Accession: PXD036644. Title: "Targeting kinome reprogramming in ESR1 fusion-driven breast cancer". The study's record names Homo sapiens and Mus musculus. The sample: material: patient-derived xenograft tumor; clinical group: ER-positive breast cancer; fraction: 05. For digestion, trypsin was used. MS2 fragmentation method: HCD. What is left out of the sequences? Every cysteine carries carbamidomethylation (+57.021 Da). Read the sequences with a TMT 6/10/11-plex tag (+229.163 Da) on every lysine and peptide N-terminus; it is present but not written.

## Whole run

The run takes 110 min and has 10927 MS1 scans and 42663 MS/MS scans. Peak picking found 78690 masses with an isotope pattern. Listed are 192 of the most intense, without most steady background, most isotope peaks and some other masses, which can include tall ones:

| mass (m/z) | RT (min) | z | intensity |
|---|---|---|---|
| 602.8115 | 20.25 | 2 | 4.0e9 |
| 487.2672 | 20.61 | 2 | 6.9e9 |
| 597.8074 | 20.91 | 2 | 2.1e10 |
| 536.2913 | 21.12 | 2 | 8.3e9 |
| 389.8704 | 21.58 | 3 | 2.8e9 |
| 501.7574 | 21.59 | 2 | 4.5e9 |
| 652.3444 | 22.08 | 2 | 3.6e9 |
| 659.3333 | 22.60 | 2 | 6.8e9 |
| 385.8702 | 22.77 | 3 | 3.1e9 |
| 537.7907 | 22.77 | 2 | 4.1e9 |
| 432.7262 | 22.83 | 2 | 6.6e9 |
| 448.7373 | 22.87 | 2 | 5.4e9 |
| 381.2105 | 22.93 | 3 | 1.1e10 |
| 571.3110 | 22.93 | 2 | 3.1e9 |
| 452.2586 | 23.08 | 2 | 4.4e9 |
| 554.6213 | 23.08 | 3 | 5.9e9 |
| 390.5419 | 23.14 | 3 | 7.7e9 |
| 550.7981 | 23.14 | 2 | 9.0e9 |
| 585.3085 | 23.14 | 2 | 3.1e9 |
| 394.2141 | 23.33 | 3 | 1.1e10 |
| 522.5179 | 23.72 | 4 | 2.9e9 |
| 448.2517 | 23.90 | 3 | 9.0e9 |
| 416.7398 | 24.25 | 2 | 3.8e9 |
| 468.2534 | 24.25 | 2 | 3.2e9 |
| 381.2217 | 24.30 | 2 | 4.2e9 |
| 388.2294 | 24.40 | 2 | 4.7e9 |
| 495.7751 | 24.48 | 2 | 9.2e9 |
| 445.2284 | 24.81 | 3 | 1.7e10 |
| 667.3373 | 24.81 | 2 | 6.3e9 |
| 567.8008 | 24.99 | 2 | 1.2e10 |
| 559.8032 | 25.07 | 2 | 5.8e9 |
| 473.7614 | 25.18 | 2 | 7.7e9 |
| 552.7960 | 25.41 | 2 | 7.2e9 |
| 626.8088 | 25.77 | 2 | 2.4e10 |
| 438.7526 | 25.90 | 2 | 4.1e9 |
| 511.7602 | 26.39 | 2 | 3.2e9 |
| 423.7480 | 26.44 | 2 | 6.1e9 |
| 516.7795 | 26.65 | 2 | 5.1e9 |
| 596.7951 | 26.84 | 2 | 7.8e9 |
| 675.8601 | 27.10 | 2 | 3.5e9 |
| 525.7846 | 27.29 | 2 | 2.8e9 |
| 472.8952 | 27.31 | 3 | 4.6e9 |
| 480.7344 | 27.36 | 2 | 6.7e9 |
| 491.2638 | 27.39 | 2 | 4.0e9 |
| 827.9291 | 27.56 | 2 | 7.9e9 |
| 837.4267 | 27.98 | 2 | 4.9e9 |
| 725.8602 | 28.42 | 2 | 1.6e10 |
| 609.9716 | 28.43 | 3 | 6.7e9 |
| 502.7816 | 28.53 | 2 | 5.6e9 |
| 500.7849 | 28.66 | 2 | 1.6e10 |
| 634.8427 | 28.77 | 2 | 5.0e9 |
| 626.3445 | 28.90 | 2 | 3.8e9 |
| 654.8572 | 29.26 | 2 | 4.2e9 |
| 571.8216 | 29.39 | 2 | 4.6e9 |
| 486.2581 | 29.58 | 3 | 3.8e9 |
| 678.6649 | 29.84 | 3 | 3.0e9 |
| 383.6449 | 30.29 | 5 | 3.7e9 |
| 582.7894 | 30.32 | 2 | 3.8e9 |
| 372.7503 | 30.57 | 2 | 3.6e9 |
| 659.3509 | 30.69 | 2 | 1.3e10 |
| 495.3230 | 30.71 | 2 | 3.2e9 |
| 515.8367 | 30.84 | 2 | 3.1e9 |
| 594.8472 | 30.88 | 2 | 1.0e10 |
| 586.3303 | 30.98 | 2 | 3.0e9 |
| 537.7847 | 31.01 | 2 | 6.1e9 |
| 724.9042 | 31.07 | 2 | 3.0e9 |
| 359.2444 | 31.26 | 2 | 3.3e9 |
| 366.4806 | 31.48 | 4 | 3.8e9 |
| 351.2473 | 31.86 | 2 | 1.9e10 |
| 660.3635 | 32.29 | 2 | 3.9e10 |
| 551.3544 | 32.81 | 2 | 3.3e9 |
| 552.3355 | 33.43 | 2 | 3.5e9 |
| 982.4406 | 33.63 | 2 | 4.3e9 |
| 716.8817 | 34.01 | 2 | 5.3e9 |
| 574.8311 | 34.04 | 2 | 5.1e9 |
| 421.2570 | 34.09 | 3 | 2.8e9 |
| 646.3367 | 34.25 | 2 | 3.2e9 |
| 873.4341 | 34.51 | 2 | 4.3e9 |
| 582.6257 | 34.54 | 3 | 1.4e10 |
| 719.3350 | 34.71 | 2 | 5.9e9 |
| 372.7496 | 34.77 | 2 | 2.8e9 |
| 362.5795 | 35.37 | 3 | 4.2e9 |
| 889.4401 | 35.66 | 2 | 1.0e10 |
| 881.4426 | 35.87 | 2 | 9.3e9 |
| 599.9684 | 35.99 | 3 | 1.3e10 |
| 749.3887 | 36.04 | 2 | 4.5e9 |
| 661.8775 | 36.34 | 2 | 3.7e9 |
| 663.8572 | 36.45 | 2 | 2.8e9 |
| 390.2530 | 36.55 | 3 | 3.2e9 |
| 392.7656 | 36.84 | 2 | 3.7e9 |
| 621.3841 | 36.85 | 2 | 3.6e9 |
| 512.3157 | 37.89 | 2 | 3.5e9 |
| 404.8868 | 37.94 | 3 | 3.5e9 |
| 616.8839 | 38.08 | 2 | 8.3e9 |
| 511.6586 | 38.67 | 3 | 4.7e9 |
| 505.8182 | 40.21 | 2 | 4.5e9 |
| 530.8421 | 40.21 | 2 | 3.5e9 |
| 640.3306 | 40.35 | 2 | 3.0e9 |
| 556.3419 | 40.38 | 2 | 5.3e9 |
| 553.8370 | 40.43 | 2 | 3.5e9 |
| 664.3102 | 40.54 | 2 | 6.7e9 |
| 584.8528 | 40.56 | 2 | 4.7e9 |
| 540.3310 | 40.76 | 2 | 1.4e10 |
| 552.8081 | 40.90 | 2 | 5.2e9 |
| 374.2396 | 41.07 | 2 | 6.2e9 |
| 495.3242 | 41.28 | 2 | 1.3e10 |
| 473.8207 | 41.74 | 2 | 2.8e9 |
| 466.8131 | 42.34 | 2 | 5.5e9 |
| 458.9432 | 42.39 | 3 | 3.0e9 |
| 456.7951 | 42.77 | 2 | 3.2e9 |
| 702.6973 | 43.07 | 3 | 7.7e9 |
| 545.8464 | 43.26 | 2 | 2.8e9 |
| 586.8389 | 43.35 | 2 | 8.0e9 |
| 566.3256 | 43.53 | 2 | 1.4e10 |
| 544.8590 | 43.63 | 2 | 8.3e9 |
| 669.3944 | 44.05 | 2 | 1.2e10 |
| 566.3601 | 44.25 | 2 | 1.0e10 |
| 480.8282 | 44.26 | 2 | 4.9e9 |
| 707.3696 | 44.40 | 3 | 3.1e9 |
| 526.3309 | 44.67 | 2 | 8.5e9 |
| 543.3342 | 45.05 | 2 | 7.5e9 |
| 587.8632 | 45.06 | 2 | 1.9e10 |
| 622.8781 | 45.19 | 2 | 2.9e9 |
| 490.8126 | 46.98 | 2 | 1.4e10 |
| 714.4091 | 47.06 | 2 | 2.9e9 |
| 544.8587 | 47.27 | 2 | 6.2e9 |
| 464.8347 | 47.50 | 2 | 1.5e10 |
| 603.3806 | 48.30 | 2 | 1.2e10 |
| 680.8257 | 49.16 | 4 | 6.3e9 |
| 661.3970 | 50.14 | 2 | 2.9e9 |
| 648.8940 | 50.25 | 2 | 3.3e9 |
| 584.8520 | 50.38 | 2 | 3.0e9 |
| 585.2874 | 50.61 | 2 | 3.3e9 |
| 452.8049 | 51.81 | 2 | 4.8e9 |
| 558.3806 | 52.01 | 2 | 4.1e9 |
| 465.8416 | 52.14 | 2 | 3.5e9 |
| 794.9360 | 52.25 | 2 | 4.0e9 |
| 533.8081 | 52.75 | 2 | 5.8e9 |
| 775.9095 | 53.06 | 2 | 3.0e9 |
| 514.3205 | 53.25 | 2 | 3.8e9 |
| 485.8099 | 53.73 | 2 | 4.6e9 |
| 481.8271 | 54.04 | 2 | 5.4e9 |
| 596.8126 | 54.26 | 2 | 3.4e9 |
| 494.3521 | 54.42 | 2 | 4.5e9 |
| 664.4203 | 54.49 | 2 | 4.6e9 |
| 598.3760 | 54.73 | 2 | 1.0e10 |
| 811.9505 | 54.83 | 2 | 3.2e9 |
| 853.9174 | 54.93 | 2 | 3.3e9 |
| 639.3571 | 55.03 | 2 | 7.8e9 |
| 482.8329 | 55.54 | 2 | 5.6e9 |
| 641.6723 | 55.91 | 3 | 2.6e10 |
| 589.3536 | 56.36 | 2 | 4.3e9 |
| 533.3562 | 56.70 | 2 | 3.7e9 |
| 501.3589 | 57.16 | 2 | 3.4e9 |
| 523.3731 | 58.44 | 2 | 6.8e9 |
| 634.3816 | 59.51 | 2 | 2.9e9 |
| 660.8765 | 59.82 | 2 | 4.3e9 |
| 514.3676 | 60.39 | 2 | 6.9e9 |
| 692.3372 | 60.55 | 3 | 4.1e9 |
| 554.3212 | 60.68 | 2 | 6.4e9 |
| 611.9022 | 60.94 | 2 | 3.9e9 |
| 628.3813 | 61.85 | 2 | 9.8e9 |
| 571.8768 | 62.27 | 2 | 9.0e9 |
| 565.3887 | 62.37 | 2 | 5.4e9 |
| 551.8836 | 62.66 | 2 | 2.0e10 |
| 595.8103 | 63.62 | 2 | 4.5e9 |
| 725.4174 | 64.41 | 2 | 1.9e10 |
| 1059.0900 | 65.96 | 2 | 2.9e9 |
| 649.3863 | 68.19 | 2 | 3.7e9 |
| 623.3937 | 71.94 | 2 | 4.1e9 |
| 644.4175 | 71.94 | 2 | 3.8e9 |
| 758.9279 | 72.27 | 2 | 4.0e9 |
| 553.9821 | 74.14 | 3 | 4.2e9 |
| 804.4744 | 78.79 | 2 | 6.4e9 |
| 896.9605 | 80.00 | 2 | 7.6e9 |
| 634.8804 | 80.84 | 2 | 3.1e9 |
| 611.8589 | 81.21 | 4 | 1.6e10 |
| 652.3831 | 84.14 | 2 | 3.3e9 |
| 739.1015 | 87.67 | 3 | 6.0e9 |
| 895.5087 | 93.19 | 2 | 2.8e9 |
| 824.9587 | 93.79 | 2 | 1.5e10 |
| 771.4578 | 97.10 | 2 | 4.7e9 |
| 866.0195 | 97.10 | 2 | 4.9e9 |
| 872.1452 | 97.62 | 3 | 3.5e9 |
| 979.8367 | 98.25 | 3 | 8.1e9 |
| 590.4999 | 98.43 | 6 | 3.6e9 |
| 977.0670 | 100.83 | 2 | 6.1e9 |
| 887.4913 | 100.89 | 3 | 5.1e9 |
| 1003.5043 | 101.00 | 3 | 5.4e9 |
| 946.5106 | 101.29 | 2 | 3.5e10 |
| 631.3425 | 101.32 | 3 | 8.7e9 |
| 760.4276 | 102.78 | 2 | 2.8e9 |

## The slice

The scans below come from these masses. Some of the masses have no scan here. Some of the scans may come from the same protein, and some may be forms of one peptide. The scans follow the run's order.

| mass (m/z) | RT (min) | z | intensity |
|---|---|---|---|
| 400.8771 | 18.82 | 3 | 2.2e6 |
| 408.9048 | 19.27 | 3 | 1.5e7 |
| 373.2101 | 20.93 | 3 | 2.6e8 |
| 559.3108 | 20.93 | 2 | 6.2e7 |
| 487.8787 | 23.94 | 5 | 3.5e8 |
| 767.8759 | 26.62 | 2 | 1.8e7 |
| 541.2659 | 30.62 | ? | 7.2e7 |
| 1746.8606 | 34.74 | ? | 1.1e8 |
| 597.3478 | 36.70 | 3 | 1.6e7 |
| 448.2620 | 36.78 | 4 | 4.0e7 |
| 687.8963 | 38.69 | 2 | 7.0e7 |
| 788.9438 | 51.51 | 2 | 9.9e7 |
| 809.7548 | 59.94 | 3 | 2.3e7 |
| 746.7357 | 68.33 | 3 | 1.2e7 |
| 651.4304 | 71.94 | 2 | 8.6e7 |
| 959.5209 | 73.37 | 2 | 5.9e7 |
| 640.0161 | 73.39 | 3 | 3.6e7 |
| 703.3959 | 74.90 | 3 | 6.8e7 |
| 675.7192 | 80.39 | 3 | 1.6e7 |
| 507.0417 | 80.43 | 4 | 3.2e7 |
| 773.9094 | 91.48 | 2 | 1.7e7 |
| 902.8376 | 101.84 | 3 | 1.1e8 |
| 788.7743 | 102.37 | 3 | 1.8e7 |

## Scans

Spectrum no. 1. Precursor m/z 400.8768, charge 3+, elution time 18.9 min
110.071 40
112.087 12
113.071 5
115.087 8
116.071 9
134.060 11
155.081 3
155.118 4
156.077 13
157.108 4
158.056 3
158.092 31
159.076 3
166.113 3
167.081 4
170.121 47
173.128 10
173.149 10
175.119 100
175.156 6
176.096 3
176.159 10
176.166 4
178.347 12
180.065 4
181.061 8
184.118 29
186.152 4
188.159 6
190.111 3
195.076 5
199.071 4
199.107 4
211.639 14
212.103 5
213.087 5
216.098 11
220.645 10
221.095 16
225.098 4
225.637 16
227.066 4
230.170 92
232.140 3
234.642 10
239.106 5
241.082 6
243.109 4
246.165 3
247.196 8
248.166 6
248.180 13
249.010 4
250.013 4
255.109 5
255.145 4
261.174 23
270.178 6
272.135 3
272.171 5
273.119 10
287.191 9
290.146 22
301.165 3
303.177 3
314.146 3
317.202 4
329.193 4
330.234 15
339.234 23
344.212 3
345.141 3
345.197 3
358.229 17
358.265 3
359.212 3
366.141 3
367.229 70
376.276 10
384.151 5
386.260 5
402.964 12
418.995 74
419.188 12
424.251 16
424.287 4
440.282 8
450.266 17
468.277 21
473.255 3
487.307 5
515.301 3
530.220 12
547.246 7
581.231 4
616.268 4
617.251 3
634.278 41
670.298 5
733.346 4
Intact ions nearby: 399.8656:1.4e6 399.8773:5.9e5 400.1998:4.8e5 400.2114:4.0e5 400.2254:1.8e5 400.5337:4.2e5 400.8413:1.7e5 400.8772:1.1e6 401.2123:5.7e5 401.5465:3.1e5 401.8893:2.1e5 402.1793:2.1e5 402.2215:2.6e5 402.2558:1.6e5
Explained peaks: 175.119 = y1 | 290.146 = y2 | 419.188 = y3 | 547.246 = y4 | 634.278 = y5 | 733.346 = y6 | 367.229 = b1 | 184.118 = b1++ | 468.277 = b2 | 234.642 = b2++ | 157.108 = y1-H2O | 158.092 = y1-NH3 | 272.135 = y2-H2O | 273.119 = y2-NH3 | 530.220 = y4-NH3 | 616.268 = y5-H2O | 617.251 = y5-NH3 | 450.266 = b2-H2O | 225.637 = b2-H2O++ | 339.234 = a1 | 440.282 = a2 | 216.098 = int SQ | 345.141 = int SQE | 110.071 = immonium H | 112.087 = immonium R-NH3 | 230.170 = intact tag
ID: HTVSQEDR
Posterior probability: 0.95
From: Acyltransferase PGAP2 (PGAP2, Q9UHJ9)

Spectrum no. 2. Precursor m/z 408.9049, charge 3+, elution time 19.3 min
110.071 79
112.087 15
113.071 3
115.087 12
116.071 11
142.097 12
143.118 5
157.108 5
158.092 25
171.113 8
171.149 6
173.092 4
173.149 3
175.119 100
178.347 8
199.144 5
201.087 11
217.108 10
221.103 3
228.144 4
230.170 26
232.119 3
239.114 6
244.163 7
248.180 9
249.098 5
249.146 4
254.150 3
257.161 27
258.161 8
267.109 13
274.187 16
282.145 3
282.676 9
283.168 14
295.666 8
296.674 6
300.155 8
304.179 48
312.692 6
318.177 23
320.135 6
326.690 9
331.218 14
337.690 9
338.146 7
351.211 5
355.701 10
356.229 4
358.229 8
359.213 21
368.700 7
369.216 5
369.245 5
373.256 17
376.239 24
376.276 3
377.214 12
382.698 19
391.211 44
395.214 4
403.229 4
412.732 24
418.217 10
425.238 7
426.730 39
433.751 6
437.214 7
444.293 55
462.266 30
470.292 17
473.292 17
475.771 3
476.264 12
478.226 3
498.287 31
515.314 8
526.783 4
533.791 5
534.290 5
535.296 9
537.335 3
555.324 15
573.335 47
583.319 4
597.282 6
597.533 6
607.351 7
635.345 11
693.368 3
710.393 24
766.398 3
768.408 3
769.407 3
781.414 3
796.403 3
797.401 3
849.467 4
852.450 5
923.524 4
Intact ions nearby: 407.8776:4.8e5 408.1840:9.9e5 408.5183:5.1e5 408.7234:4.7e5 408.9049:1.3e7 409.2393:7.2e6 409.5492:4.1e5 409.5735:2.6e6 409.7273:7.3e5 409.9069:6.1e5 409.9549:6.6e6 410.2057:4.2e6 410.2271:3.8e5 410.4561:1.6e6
Explained peaks: 175.119 = y1 | 274.187 = y2 | 373.256 = y3 | 444.293 = y4 | 573.335 = y5 | 710.393 = y6 | 355.701 = y6++ | 433.751 = y7++ | 359.213 = b1 | 515.314 = b2 | 258.161 = b2++ | 326.690 = b3++ | 781.414 = b4 | 391.211 = b4++ | 852.450 = b5 | 426.730 = b5++ | 476.264 = b6++ | 157.108 = y1-H2O | 158.092 = y1-NH3 | 257.161 = y2-NH3 | 356.229 = y3-NH3 | 555.324 = y5-H2O | 693.368 = y6-NH3 | 849.467 = y7-NH3 | 425.238 = y7-NH3++ | 498.287 = b2-NH3 | 635.345 = b3-NH3 | 318.177 = b3-NH3++ | 382.698 = b4-NH3++ | 418.217 = b5-NH3++ | 331.218 = a1 | 403.229 = precursor-NH3+++ | 143.118 = int AV-CO | 171.113 = int AV | 171.149 = int VV-CO | 173.092 = int EA-CO | 199.144 = int VV | 201.087 = int EA | 239.114 = int HE-CO | 249.098 = int HE-H2O | 267.109 = int HE | 282.145 = int EAV-H2O | 300.155 = int EAV | 320.135 = int HEA-H2O | 338.146 = int HEA | 437.214 = int HEAV | 110.071 = immonium H | 112.087 = immonium R-NH3 | 230.170 = intact tag
ID: ERHEAVVR
Posterior probability: 0.99
From: Ensconsin (MAP7, Q14244)

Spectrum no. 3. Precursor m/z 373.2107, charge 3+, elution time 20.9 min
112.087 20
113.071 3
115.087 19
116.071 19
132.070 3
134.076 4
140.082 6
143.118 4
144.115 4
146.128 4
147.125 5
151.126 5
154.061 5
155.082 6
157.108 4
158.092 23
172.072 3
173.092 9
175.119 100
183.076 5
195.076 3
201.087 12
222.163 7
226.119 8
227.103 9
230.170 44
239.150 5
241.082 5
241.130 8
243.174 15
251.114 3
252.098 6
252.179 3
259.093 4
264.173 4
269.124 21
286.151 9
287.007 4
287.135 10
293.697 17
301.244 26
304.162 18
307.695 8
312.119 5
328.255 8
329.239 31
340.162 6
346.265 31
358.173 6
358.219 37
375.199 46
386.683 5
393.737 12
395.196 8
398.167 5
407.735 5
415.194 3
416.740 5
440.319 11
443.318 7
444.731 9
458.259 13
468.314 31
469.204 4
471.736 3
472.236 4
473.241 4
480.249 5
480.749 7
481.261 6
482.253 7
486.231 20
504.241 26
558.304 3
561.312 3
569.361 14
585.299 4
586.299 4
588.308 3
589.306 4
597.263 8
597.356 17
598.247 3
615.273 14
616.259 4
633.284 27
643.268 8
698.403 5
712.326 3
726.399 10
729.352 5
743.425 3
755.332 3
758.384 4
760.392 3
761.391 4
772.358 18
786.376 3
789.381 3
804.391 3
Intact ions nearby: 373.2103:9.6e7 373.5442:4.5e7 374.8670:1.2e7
Explained peaks: 175.119 = y1 | 304.162 = y2 | 375.199 = y3 | 504.241 = y4 | 633.284 = y5 | 789.381 = y6 | 395.196 = y6++ | 329.239 = b1 | 243.174 = b2++ | 307.695 = b3++ | 743.425 = b4 | 407.735 = b5++ | 157.108 = y1-H2O | 158.092 = y1-NH3 | 286.151 = y2-H2O | 287.135 = y2-NH3 | 358.173 = y3-NH3 | 486.231 = y4-H2O | 615.273 = y5-H2O | 616.259 = y5-NH3 | 772.358 = y6-NH3 | 386.683 = y6-NH3++ | 468.314 = b2-NH3 | 597.356 = b3-NH3 | 726.399 = b4-NH3 | 301.244 = a1 | 173.092 = int EA-CO | 183.076 = int EA-H2O | 201.087 = int EA | 241.082 = int EE-H2O | 259.093 = int EE | 415.194 = int REE | 112.087 = immonium R-NH3 | 230.170 = intact tag
ID: VREEAER
Posterior probability: 0.99
From: Ensconsin (MAP7, Q14244)

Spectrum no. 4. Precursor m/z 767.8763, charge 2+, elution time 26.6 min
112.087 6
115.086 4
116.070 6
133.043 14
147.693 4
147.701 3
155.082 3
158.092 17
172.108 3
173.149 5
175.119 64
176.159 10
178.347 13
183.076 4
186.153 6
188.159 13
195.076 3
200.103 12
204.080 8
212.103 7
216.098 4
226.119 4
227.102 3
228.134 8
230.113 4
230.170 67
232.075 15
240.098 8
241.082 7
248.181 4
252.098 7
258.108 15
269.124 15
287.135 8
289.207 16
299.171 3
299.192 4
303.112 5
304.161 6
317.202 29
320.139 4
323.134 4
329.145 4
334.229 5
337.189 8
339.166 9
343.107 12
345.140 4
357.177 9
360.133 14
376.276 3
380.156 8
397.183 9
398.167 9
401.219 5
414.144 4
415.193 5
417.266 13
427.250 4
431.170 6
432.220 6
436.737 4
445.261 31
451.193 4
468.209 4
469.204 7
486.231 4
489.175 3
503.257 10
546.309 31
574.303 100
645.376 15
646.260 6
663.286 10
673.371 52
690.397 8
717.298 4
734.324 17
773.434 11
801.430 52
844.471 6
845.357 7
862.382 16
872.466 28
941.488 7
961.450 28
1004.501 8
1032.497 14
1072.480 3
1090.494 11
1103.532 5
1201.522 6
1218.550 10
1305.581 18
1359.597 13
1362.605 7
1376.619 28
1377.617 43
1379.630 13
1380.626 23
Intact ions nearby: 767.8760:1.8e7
Explained peaks: 175.119 = y1 | 304.161 = y2 | 432.220 = y3 | 503.257 = y4 | 663.286 = y5 | 734.324 = y6 | 862.382 = y7 | 961.450 = y8 | 1090.494 = y9 | 1218.550 = y10 | 317.202 = b1 | 445.261 = b2 | 574.303 = b3 | 673.371 = b4 | 801.430 = b5 | 872.466 = b6 | 1032.497 = b7 | 1103.532 = b8 | 158.092 = y1-NH3 | 287.135 = y2-NH3 | 415.193 = y3-NH3 | 486.231 = y4-NH3 | 646.260 = y5-NH3 | 717.298 = y6-NH3 | 845.357 = y7-NH3 | 1072.480 = y9-H2O | 1201.522 = y10-NH3 | 427.250 = b2-H2O | 289.207 = a1 | 417.266 = a2 | 546.309 = a3 | 645.376 = a4 | 773.434 = a5 | 844.471 = a6 | 1004.501 = a7 | 172.108 = int QA-CO | 200.103 = int QA | 204.080 = int AC-CO | 228.134 = int VQ | 230.113 = int QE-CO | 232.075 = int AC | 240.098 = int QE-H2O | 258.108 = int QE | 299.171 = int VQA | 303.112 = int ACA | 329.145 = int AQE | 339.166 = int QEV-H2O | 357.177 = int QEV | 360.133 = int QAC | 431.170 = int QACA | 489.175 = int CAQE | 112.087 = immonium R-NH3 | 133.043 = immonium C(cam) | 230.170 = intact tag
ID: SQEVQACAQER
Posterior probability: 0.99
From: Nuclear apoptosis-inducing factor 1 (NAIF1, Q69YI7)

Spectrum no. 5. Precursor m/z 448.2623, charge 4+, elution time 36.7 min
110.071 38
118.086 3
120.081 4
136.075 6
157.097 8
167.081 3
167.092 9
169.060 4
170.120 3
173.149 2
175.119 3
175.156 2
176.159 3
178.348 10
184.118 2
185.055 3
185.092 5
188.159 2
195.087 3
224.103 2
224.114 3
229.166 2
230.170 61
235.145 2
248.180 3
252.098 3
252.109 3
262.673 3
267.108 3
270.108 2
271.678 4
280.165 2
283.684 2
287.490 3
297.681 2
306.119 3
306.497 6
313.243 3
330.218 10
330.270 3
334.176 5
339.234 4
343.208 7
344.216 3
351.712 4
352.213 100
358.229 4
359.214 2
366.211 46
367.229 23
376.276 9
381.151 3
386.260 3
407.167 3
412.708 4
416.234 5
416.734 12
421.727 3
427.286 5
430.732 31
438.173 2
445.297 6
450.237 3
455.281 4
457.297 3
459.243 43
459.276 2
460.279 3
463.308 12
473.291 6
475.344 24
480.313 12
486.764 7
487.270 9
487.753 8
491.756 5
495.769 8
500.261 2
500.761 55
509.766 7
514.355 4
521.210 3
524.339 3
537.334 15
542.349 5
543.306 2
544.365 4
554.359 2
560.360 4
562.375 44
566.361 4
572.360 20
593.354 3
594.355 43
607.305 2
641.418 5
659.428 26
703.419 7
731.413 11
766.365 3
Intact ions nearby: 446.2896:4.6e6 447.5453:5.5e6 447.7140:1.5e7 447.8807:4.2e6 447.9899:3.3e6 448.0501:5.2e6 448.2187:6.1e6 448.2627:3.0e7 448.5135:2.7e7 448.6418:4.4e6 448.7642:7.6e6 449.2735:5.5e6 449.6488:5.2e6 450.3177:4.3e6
Explained peaks: 118.086 = y1 | 475.344 = y2 | 562.375 = y3 | 659.428 = y4 | 330.218 = y4++ | 367.229 = b1 | 184.118 = b1++ | 480.313 = b2 | 537.334 = b3 | 594.355 = b4 | 297.681 = b4++ | 731.413 = b5 | 366.211 = b5++ | 430.732 = b6++ | 287.490 = b6+++ | 459.243 = b7++ | 306.497 = b7+++ | 509.766 = b8++ | 544.365 = y3-H2O | 641.418 = y4-H2O | 421.727 = b6-H2O++ | 450.237 = b7-H2O++ | 500.761 = b8-H2O++ | 339.234 = a1 | 566.361 = a4 | 703.419 = a5 | 157.097 = int PS-CO | 167.081 = int PS-H2O | 167.092 = int GH-CO | 185.092 = int PS | 195.087 = int GH | 252.109 = int GGH | 267.108 = int HE | 381.151 = int GGHE | 427.286 = int SK-H2O | 445.297 = int SK | 524.339 = int PSK-H2O | 542.349 = int PSK | 110.071 = immonium H | 230.170 = intact tag
ID: HLGGHEGTIPSKV
Posterior probability: 0.99
From: Acyl-coenzyme A thioesterase 1 (ACOT1, Q86TX2) (or a close relative)

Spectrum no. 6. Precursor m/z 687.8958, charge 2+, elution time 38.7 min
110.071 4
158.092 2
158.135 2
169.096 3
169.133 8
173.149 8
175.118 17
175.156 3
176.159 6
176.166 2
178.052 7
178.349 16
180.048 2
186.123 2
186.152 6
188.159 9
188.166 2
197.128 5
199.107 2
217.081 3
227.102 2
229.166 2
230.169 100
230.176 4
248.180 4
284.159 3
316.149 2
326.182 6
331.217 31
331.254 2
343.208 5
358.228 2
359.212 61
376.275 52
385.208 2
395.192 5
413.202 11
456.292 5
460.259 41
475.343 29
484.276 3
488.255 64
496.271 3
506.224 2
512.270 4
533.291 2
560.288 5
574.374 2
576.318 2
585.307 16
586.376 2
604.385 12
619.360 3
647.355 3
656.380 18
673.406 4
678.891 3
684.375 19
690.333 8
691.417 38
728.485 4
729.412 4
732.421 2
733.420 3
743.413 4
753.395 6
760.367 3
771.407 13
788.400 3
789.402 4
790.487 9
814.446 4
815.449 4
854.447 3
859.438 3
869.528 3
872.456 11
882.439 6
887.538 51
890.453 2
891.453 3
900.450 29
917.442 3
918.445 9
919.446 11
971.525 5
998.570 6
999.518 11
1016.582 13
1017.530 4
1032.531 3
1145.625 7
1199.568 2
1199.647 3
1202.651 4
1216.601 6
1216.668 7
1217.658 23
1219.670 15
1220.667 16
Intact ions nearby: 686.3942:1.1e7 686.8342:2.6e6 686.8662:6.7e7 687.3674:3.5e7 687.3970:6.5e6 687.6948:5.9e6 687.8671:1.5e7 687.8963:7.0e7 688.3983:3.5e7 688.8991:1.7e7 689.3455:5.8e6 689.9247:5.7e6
Explained peaks: 376.275 = y1 | 475.343 = y2 | 604.385 = y3 | 691.417 = y4 | 790.487 = y5 | 887.538 = y6 | 1016.582 = y7 | 359.212 = b1 | 488.255 = b2 | 585.307 = b3 | 684.375 = b4 | 771.407 = b5 | 900.450 = b6 | 999.518 = b7 | 586.376 = y3-H2O | 673.406 = y4-H2O | 869.528 = y6-H2O | 998.570 = y7-H2O | 753.395 = b5-H2O | 882.439 = b6-H2O | 331.217 = a1 | 460.259 = a2 | 656.380 = a4 | 743.413 = a5 | 872.456 = a6 | 971.525 = a7 | 678.891 = precursor-H2O++ | 169.133 = int PV-CO | 197.128 = int PV | 199.107 = int EP-CO | 217.081 = int SE | 227.102 = int EP | 284.159 = int PVS | 316.149 = int VSE | 413.202 = int EPVS | 512.270 = int PVSEV | 230.169 = intact tag
ID: EEPVSEVK
Posterior probability: 0.99
From: Formin-binding protein 4 (FNBP4, Q8N3X1)

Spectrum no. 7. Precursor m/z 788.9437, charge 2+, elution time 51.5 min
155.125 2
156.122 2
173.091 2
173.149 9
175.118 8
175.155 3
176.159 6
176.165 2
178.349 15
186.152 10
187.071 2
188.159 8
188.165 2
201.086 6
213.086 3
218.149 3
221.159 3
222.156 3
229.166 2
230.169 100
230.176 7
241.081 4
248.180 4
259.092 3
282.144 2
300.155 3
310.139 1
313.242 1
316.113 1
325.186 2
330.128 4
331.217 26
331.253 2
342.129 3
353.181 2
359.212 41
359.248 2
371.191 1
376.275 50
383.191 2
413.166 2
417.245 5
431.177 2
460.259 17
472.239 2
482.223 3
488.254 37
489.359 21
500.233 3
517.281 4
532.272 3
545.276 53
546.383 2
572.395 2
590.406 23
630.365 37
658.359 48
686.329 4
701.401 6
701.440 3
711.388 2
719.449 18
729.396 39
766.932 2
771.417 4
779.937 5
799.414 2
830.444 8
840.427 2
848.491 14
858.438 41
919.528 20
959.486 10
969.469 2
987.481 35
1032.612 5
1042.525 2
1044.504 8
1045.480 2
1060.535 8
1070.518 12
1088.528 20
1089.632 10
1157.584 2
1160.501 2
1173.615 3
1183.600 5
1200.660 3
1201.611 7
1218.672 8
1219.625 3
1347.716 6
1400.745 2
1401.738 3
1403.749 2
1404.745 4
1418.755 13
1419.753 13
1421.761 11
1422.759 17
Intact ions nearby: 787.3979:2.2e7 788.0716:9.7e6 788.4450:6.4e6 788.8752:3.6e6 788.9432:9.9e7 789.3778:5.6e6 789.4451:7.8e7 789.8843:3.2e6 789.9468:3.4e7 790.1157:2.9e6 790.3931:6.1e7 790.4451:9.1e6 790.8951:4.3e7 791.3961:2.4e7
Explained peaks: 376.275 = y1 | 489.359 = y2 | 590.406 = y3 | 719.449 = y4 | 848.491 = y5 | 919.528 = y6 | 1032.612 = y7 | 1089.632 = y8 | 1218.672 = y9 | 359.212 = b1 | 488.254 = b2 | 545.276 = b3 | 658.359 = b4 | 729.396 = b5 | 858.438 = b6 | 987.481 = b7 | 1088.528 = b8 | 1201.611 = b9 | 359.248 = y1-NH3 | 572.395 = y3-H2O | 701.440 = y4-H2O | 1200.660 = y9-H2O | 711.388 = b5-H2O | 840.427 = b6-H2O | 969.469 = b7-H2O | 1070.518 = b8-H2O | 1183.600 = b9-H2O | 331.217 = a1 | 517.281 = a3 | 630.365 = a4 | 701.401 = a5 | 830.444 = a6 | 959.486 = a7 | 1060.535 = a8 | 1173.615 = a9 | 779.937 = precursor-H2O++ | 173.091 = int AE-CO | 187.071 = int EG | 201.086 = int AE | 241.081 = int EE-H2O | 259.092 = int EE | 282.144 = int EGL-H2O | 300.155 = int EGL | 330.128 = int AEE | 371.191 = int EGLA | 431.177 = int AEET | 230.169 = intact tag
ID: EEGLAEETLK
Posterior probability: 0.99
From: WASH complex subunit 4 (WASHC4, Q2M389)

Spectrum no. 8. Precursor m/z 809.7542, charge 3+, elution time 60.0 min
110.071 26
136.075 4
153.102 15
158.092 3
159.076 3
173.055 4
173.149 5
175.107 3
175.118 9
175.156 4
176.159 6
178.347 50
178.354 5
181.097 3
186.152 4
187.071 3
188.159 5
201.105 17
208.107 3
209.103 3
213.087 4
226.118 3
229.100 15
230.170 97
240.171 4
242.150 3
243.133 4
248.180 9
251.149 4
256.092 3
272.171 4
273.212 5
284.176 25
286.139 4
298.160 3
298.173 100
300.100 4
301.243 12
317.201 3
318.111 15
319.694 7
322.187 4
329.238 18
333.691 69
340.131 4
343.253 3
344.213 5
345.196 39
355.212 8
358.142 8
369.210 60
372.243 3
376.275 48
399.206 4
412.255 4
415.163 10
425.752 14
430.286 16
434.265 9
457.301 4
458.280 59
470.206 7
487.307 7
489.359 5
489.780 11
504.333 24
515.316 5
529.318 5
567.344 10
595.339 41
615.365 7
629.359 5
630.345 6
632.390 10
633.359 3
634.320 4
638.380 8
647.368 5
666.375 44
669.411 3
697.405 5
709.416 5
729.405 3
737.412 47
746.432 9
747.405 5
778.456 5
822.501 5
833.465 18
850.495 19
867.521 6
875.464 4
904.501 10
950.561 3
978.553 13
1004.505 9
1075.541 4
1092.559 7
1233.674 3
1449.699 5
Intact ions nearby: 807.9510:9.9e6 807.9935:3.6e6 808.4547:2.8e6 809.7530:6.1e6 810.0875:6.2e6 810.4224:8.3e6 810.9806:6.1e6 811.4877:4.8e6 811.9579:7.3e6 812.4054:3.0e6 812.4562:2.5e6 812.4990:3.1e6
Explained peaks: 376.275 = y1 | 504.333 = y2 | 632.390 = y3 | 746.432 = y4 | 833.465 = y5 | 904.501 = y6 | 1092.559 = y8 | 1449.699 = y11 | 345.196 = b1 | 458.280 = b2 | 595.339 = b3 | 298.173 = b3++ | 666.375 = b4 | 333.691 = b4++ | 737.412 = b5 | 369.210 = b5++ | 850.495 = b6 | 425.752 = b6++ | 978.553 = b7 | 489.780 = b7++ | 487.307 = y2-NH3 | 615.365 = y3-NH3 | 729.405 = y4-NH3 | 1075.541 = y8-NH3 | 317.201 = a1 | 430.286 = a2 | 567.344 = a3 | 638.380 = a4 | 709.416 = a5 | 822.501 = a6 | 950.561 = a7 | 159.076 = int AS | 187.071 = int EG | 201.105 = int PM-CO | 209.103 = int HA | 226.118 = int QP | 229.100 = int PM | 242.150 = int LQ | 251.149 = int IH | 300.100 = int MEG-H2O | 318.111 = int MEG | 322.187 = int IHA | 340.131 = int PME-H2O | 358.142 = int PME | 415.163 = int PMEG | 110.071 = immonium H | 230.170 = intact tag
ID: DIHAALQPMEGMASNQQK
Posterior probability: 0.99
From: Formin-1 (FMN1, Q68DA7)

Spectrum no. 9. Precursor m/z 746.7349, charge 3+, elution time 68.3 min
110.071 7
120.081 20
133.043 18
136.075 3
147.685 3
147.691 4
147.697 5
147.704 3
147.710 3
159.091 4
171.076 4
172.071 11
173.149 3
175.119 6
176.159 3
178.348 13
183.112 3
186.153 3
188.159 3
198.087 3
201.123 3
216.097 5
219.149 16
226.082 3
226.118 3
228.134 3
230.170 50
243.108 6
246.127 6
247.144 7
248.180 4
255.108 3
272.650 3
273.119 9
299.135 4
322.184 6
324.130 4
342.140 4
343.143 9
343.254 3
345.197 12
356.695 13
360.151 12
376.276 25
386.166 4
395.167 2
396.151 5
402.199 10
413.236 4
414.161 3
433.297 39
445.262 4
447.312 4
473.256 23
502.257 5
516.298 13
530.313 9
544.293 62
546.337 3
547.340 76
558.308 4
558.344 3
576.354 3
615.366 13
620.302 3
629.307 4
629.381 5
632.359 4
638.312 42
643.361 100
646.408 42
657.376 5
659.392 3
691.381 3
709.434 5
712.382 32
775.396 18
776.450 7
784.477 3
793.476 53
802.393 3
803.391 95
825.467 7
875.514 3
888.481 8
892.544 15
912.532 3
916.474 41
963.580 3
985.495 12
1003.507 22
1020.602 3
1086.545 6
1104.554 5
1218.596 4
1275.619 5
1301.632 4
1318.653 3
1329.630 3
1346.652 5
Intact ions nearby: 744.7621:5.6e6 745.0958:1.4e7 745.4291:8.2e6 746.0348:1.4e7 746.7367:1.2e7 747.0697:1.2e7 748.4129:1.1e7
Explained peaks: 376.276 = y1 | 433.297 = y2 | 547.340 = y3 | 646.408 = y4 | 793.476 = y5 | 892.544 = y6 | 963.580 = y7 | 1020.602 = y8 | 345.197 = b1 | 473.256 = b2 | 544.293 = b3 | 643.361 = b4 | 803.391 = b5 | 916.474 = b6 | 1003.507 = b7 | 1104.554 = b8 | 1218.596 = b9 | 1275.619 = b10 | 1346.652 = b11 | 530.313 = y3-NH3 | 629.381 = y4-NH3 | 776.450 = y5-NH3 | 875.514 = y6-NH3 | 985.495 = b7-H2O | 1086.545 = b8-H2O | 1329.630 = b11-NH3 | 445.262 = a2 | 516.298 = a3 | 615.366 = a4 | 775.396 = a5 | 888.481 = a6 | 1318.653 = a11 | 172.071 = int NG | 183.112 = int IS-H2O | 198.087 = int TN-H2O | 201.123 = int IS | 216.097 = int TN | 219.149 = int VF-CO | 228.134 = int GAV | 243.108 = int NGA | 247.144 = int VF | 255.108 = int TNG-H2O | 273.119 = int TNG | 360.151 = int STNG | 120.081 = immonium F | 133.043 = immonium C(cam) | 230.170 = intact tag
ID: DQAVCISTNGAVFVNGK
Posterior probability: 0.99
From: Cytokine receptor-like factor 3 (CRLF3, Q8IUI8)

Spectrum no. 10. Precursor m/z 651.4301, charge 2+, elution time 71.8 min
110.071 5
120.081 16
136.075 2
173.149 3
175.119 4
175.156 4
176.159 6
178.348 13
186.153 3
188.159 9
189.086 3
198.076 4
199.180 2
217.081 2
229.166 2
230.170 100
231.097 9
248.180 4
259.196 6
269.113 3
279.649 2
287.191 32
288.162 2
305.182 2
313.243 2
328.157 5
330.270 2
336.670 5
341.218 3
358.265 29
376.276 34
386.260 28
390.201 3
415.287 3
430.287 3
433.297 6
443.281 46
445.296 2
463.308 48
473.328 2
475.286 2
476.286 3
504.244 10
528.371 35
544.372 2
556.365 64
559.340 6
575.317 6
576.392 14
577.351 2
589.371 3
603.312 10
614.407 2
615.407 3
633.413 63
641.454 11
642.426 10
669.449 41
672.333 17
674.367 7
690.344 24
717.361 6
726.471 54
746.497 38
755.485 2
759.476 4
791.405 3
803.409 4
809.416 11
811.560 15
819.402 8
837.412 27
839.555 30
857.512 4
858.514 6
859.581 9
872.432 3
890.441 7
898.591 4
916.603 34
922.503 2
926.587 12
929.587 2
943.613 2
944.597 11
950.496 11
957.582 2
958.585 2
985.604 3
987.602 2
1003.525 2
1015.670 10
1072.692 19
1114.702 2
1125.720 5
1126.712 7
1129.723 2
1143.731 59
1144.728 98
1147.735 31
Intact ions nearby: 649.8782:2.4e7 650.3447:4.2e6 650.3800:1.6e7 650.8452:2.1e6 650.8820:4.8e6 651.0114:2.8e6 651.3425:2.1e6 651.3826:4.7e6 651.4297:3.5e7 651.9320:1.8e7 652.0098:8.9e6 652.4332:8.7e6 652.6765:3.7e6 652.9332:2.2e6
Explained peaks: 376.276 = y1 | 463.308 = y2 | 576.392 = y3 | 633.413 = y4 | 746.497 = y5 | 859.581 = y6 | 916.603 = y7 | 1015.670 = y8 | 287.191 = b1 | 386.260 = b2 | 443.281 = b3 | 556.365 = b4 | 669.449 = b5 | 726.471 = b6 | 839.555 = b7 | 926.587 = b8 | 445.296 = y2-H2O | 615.407 = y4-H2O | 898.591 = y7-H2O | 259.196 = a1 | 358.265 = a2 | 415.287 = a3 | 528.371 = a4 | 641.454 = a5 | 811.560 = a7 | 642.426 = precursor-H2O++ | 341.218 = int GLLG | 230.170 = intact tag
ID: GVGLLGISK
Posterior probability: 0.99
From: Acyl-coenzyme A thioesterase 1 (ACOT1, Q86TX2) (or a close relative)

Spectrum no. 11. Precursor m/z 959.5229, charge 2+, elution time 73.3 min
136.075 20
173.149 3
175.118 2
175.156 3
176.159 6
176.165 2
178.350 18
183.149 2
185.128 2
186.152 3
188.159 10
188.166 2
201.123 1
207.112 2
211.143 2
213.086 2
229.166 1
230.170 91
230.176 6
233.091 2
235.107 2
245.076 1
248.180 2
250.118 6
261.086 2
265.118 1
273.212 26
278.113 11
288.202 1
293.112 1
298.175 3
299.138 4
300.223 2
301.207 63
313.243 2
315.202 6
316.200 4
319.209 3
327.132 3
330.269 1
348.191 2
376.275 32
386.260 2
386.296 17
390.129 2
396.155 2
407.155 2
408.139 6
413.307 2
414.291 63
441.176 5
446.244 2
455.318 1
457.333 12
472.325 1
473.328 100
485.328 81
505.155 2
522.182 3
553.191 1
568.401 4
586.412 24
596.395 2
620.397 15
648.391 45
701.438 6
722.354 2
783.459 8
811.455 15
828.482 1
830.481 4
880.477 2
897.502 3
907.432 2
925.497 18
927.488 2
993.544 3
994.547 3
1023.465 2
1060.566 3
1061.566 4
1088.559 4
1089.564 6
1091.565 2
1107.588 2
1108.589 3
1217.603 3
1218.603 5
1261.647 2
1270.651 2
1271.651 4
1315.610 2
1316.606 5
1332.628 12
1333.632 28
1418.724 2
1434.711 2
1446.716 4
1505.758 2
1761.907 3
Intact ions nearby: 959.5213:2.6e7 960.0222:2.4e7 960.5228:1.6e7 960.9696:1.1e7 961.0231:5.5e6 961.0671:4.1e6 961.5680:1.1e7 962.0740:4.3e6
Explained peaks: 376.275 = y1 | 473.328 = y2 | 586.412 = y3 | 701.438 = y4 | 830.481 = y5 | 993.544 = y6 | 1107.588 = y7 | 1270.651 = y8 | 301.207 = b1 | 414.291 = b2 | 485.328 = b3 | 648.391 = b4 | 811.455 = b5 | 925.497 = b6 | 1088.559 = b7 | 1217.603 = b8 | 1332.628 = b9 | 455.318 = y2-H2O | 568.401 = y3-H2O | 1315.610 = b9-NH3 | 273.212 = a1 | 386.296 = a2 | 457.333 = a3 | 620.397 = a4 | 783.459 = a5 | 897.502 = a6 | 1060.566 = a7 | 183.149 = int LP-CO | 185.128 = int LA | 207.112 = int AY-CO | 211.143 = int LP | 235.107 = int AY | 245.076 = int ED | 250.118 = int YN-CO | 265.118 = int YE-CO | 278.113 = int YN | 293.112 = int YE | 299.138 = int YY-CO | 327.132 = int YY | 348.191 = int LAY | 390.129 = int YED-H2O | 407.155 = int NYE | 408.139 = int YED | 441.176 = int YYN | 522.182 = int NYED | 136.075 = immonium Y | 230.170 = intact tag | 994.547 = y6 13C
ID: ALAYYNYEDLPK
Posterior probability: 0.99
From: Acyl-coenzyme A thioesterase 1 (ACOT1, Q86TX2) (or a close relative)

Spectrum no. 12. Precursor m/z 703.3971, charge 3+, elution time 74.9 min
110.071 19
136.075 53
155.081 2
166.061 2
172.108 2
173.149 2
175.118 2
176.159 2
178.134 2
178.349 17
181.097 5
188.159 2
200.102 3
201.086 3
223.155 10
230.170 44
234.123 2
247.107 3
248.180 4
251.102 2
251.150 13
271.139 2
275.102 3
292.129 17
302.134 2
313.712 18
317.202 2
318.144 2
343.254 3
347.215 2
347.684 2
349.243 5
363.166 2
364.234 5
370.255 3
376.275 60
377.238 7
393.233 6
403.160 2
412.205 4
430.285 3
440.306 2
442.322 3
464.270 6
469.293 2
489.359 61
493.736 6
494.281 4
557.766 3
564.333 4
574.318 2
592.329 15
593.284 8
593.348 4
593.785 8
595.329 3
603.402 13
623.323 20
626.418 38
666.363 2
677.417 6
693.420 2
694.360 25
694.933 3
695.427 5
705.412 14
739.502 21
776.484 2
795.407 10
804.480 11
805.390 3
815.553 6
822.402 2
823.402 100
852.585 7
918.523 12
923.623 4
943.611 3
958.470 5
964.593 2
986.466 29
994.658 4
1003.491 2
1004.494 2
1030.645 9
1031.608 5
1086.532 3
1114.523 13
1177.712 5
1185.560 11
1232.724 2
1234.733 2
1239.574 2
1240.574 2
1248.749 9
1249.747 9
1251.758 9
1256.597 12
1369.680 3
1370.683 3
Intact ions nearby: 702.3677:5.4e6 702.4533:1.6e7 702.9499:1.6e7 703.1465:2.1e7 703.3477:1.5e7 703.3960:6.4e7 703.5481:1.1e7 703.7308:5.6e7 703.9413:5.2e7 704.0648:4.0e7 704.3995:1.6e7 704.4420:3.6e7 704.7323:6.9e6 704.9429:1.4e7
Explained peaks: 376.275 = y1 | 489.359 = y2 | 626.418 = y3 | 313.712 = y3++ | 739.502 = y4 | 370.255 = y4++ | 852.585 = y5 | 923.623 = y6 | 994.658 = y7 | 393.233 = b1 | 494.281 = b2 | 623.323 = b3 | 694.360 = b4 | 823.402 = b5 | 986.466 = b6 | 1114.523 = b7 | 1185.560 = b8 | 1256.597 = b9 | 1369.680 = b10 | 805.390 = b5-H2O | 1239.574 = b9-NH3 | 595.329 = a3 | 666.363 = a4 | 795.407 = a5 | 958.470 = a6 | 1086.532 = a7 | 172.108 = int QA-CO | 200.102 = int QA | 201.086 = int EA | 223.155 = int LH-CO | 251.150 = int LH | 271.139 = int QAA | 292.129 = int YQ | 302.134 = int TEA | 363.166 = int YQA | 364.234 = int ILH | 110.071 = immonium H | 136.075 = immonium Y | 230.170 = intact tag | 1240.574 = b9-NH3 13C | 1370.683 = b10 13C
ID: YTEAEYQAAILHLK
Posterior probability: 0.99
From: Formin-1 (FMN1, Q68DA7)
Apparently also in the isolation window: FSQIVNLK [z=2] - 464.270 = b2 | 592.329 = b3 | 603.402 = y3 | 705.412 = b4 | 804.480 = b5 | 815.553 = y5 | 918.523 = b6 | 943.611 = y6 | 1030.645 = y7 | 1031.608 = b7

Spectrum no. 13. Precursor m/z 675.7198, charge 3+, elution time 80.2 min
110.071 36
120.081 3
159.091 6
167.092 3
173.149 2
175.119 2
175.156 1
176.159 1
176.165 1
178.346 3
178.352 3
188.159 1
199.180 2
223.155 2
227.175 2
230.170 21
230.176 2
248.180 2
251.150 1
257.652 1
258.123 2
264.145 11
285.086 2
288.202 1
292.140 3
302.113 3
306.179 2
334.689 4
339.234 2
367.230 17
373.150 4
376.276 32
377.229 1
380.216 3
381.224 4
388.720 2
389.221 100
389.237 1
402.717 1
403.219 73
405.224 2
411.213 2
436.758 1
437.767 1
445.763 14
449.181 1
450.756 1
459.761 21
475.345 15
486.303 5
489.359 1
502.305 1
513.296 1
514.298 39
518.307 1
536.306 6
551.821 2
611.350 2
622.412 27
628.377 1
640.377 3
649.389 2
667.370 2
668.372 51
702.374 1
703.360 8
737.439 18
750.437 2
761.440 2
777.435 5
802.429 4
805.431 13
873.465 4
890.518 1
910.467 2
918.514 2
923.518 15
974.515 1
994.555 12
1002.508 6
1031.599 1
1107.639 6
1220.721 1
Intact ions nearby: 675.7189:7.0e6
Explained peaks: 376.276 = y1 | 475.345 = y2 | 622.412 = y3 | 737.439 = y4 | 923.518 = y5 | 994.555 = y6 | 1107.639 = y7 | 1220.721 = y8 | 367.230 = b1 | 514.298 = b2 | 257.652 = b2++ | 611.350 = b3 | 306.179 = b3++ | 668.372 = b4 | 334.689 = b4++ | 805.431 = b5 | 403.219 = b5++ | 918.514 = b6 | 459.761 = b6++ | 1031.599 = b7 | 551.821 = b8++ | 702.374 = b10++ | 450.756 = b6-H2O++ | 339.234 = a1 | 486.303 = a2 | 640.377 = a4 | 777.435 = a5 | 890.518 = a6 | 199.180 = int LL-CO | 223.155 = int HL-CO | 227.175 = int LL | 251.150 = int HL | 258.123 = int AW | 292.140 = int PGH | 302.113 = int WD | 373.150 = int AWD | 405.224 = int PGHL | 449.181 = int WDF | 518.307 = int PGHLL | 110.071 = immonium H | 120.081 = immonium F | 159.091 = immonium W | 230.170 = intact tag
ID: HFPGHLLAWDFVK
Posterior probability: 0.99
From: Leucyl-cystinyl aminopeptidase (LNPEP, Q9UIQ6)

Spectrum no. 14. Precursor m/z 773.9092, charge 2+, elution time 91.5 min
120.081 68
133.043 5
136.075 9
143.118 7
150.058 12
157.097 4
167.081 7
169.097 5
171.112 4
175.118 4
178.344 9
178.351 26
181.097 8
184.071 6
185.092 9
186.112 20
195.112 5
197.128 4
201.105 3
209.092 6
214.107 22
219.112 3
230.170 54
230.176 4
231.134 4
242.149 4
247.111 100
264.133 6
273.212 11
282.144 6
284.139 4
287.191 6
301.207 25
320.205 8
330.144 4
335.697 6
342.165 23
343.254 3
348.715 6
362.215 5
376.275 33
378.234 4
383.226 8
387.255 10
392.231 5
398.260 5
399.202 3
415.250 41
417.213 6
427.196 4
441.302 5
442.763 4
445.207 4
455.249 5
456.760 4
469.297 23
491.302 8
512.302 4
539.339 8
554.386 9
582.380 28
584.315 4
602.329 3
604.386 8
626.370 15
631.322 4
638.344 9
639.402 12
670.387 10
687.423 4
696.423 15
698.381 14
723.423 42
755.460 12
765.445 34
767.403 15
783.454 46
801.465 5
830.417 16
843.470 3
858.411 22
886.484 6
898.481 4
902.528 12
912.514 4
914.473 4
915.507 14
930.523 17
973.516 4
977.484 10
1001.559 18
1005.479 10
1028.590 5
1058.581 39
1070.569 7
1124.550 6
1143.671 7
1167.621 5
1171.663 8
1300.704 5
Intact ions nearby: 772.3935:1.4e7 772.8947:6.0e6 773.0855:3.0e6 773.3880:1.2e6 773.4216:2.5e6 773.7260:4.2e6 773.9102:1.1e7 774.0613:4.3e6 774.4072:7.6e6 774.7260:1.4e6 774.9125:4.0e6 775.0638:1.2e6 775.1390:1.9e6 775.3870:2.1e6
Explained peaks: 150.058 = y1 | 247.111 = y2 | 301.207 = b1 | 398.260 = b2 | 469.297 = b3 | 582.380 = b4 | 639.402 = b5 | 696.423 = b6 | 783.454 = b7 | 930.523 = b8 | 1001.559 = b9 | 1058.581 = b10 | 1171.663 = b11 | 1300.704 = b12 | 765.445 = b7-H2O | 912.514 = b8-H2O | 273.212 = a1 | 441.302 = a3 | 554.386 = a4 | 755.460 = a7 | 902.528 = a8 | 1143.671 = a11 | 242.149 = int ALG | 120.081 = immonium F | 230.170 = intact tag
ID: APALGGSFAGLEPM
Posterior probability: 0.99
From: Acyl-coenzyme A thioesterase 1 (ACOT1, Q86TX2) (or a close relative)

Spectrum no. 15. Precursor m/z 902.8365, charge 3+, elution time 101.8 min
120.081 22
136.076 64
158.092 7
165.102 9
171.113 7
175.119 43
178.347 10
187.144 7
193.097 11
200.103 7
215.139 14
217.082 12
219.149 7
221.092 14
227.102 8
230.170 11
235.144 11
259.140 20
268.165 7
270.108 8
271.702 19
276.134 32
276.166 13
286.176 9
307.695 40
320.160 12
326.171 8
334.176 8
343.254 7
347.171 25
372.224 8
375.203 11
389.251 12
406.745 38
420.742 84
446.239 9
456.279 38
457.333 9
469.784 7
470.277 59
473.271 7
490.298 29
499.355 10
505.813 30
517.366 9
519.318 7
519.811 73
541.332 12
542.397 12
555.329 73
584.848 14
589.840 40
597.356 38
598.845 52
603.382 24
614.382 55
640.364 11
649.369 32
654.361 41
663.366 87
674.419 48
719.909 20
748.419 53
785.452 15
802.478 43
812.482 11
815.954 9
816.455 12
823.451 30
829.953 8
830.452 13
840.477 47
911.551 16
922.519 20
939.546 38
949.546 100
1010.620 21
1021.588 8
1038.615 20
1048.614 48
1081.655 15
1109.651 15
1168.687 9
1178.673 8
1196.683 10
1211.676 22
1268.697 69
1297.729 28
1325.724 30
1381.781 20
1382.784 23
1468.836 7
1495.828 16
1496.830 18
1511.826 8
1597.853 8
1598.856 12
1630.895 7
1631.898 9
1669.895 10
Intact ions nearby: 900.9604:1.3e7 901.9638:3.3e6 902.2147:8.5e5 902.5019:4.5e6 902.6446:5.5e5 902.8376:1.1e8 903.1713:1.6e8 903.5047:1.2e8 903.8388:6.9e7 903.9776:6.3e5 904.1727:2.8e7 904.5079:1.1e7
Explained peaks: 175.119 = y1 | 276.166 = y2 | 389.251 = y3 | 490.298 = y4 | 603.382 = y5 | 674.419 = y6 | 802.478 = y7 | 949.546 = y8 | 1048.614 = y9 | 1211.676 = y10 | 1268.697 = y11 | 1381.781 = y12 | 1597.853 = y14 | 343.254 = b1 | 499.355 = b2 | 614.382 = b3 | 307.695 = b3++ | 840.477 = b5 | 420.742 = b5++ | 939.546 = b6 | 470.277 = b6++ | 1038.615 = b7 | 519.811 = b7++ | 1109.651 = b8 | 555.329 = b8++ | 1196.683 = b9 | 598.845 = b9++ | 1325.724 = b10 | 663.366 = b10++ | 719.909 = b11++ | 1495.828 = b12 | 748.419 = b12++ | 829.953 = b13++ | 158.092 = y1-NH3 | 259.140 = y2-NH3 | 372.224 = y3-NH3 | 473.271 = y4-NH3 | 785.452 = y7-NH3 | 597.356 = b3-NH3 | 823.451 = b5-NH3 | 922.519 = b6-NH3 | 1021.588 = b7-NH3 | 1178.673 = b9-H2O | 589.840 = b9-H2O++ | 654.361 = b10-H2O++ | 812.482 = a5 | 911.551 = a6 | 1010.620 = a7 | 1081.655 = a8 | 1168.687 = a9 | 1297.729 = a10 | 171.113 = int VA | 187.144 = int IT-CO | 193.097 = int GY-CO | 200.103 = int QA | 215.139 = int IT | 217.082 = int SE | 221.092 = int GY | 227.102 = int PE | 268.165 = int AIT-H2O | 276.134 = int FQ | 286.176 = int AIT | 320.160 = int GYV | 326.171 = int PEV | 334.176 = int LGY | 347.171 = int FQA | 375.203 = int VFQ | 446.239 = int VFQA | 120.081 = immonium F | 136.076 = immonium Y | 230.170 = intact tag | 830.452 = b13++ 13C | 1382.784 = y12 13C | 1496.830 = b12 13C | 1598.856 = y14 13C
ID: LRDPEVVASELGYVFQAITLTR
Posterior probability: 0.99
From: Uroporphyrinogen decarboxylase (UROD, P06132)

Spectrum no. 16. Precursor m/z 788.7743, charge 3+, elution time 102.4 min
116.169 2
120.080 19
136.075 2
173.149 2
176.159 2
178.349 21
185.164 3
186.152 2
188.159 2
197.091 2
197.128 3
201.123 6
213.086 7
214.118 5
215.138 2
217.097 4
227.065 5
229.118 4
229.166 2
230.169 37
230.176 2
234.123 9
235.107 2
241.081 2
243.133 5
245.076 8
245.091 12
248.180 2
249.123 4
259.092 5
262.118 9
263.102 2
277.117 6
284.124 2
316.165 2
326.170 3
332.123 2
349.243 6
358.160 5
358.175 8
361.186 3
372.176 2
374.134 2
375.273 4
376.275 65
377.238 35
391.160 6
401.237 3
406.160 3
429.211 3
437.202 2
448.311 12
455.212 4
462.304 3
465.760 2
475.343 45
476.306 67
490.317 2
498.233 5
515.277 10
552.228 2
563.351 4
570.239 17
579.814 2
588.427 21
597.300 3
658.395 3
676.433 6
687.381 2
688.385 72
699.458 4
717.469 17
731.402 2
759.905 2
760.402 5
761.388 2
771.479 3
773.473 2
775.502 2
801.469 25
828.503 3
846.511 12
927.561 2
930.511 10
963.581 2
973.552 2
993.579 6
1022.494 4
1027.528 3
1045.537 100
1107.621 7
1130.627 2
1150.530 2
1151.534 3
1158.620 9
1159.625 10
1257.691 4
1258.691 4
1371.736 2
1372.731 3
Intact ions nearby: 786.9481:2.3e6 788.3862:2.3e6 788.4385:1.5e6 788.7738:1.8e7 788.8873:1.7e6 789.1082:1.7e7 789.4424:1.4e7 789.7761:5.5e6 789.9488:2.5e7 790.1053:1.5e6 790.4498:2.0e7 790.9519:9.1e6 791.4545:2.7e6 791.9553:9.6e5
Explained peaks: 376.275 = y1 | 475.343 = y2 | 588.427 = y3 | 717.469 = y4 | 846.511 = y5 | 993.579 = y6 | 1107.621 = y7 | 377.238 = b1 | 476.306 = b2 | 688.385 = b4 | 801.469 = b5 | 930.511 = b6 | 1045.537 = b7 | 1158.620 = b8 | 1257.691 = b9 | 1371.736 = b10 | 699.458 = y4-H2O | 828.503 = y5-H2O | 1027.528 = b7-H2O | 349.243 = a1 | 448.311 = a2 | 773.473 = a5 | 1130.627 = a8 | 197.128 = int VP | 201.123 = int DL-CO | 213.086 = int PD | 214.118 = int VN | 215.138 = int LE-CO | 227.065 = int ED-H2O | 229.118 = int DL | 234.123 = int NF-CO | 241.081 = int EE-H2O | 243.133 = int LE | 245.076 = int ED | 249.123 = int FE-CO | 259.092 = int EE | 262.118 = int NF | 277.117 = int FE | 326.170 = int PDL | 358.160 = int DLE | 361.186 = int VNF | 372.176 = int EEL | 391.160 = int NFE | 406.160 = int FEE | 455.212 = int PDLE | 570.239 = int PDLED | 120.080 = immonium F | 230.169 = intact tag | 1159.625 = b8 13C | 1258.691 = b9 13C | 1372.731 = b10 13C
ID: FVPDLEDIVNFEELVK
Posterior probability: 0.99
From: WASH complex subunit 4 (WASHC4, Q2M389)

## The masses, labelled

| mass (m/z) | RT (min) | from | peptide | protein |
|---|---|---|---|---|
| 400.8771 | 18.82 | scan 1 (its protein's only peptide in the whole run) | HTVSQEDR | PGAP2 (rests on one peptide) |
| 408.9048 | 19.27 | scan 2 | ERHEAVVR | MAP7 |
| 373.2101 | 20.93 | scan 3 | VREEAER | MAP7 |
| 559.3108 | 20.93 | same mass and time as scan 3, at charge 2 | VREEAER | MAP7 |
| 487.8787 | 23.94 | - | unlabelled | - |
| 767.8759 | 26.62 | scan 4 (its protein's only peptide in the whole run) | SQEVQACAQER | NAIF1 (rests on one peptide) |
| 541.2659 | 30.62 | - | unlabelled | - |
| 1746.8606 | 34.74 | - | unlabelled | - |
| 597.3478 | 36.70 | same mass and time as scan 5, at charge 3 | HLGGHEGTIPSKV | ACOT1 (or a close relative) |
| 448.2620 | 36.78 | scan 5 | HLGGHEGTIPSKV | ACOT1 (or a close relative) |
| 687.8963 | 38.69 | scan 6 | EEPVSEVK | FNBP4 |
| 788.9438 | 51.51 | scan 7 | EEGLAEETLK | WASHC4 |
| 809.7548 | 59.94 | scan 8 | DIHAALQPMEGMASNQQK | FMN1 |
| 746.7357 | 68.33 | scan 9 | DQAVCISTNGAVFVNGK | CRLF3 |
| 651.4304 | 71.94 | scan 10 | GVGLLGISK | ACOT1 (or a close relative) |
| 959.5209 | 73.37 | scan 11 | ALAYYNYEDLPK | ACOT1 (or a close relative) |
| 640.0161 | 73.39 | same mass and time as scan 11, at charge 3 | ALAYYNYEDLPK | ACOT1 (or a close relative) |
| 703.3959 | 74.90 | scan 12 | YTEAEYQAAILHLK | FMN1 |
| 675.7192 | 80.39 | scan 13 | HFPGHLLAWDFVK | LNPEP |
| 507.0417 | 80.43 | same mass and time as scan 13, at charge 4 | HFPGHLLAWDFVK | LNPEP |
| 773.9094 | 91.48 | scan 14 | APALGGSFAGLEPM | ACOT1 (or a close relative) |
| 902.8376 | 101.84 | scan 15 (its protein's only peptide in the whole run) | LRDPEVVASELGYVFQAITLTR | UROD (rests on one peptide) |
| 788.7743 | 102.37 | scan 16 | FVPDLEDIVNFEELVK | WASHC4 |

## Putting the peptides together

- Scans 2 and 3: 2 peptides of Ensconsin (MAP7, Q14244). These scans cover residues 137-144 and 574-580 of its 749 residues.
- Scans 5, 10, 11 and 14: 4 peptides of Acyl-coenzyme A thioesterase 1 (ACOT1, Q86TX2). These scans cover residues 65-78, 187-198, 225-233 and 409-421 of its 421 residues. Each could also come from a close relative.
- Scans 7 and 16: 2 peptides of WASH complex subunit 4 (WASHC4, Q2M389). These scans cover residues 943-968 of its 1173 residues.
- Scans 8 and 12: 2 peptides of Formin-1 (FMN1, Q68DA7). These scans cover residues 717-730 and 849-866 of its 1419 residues.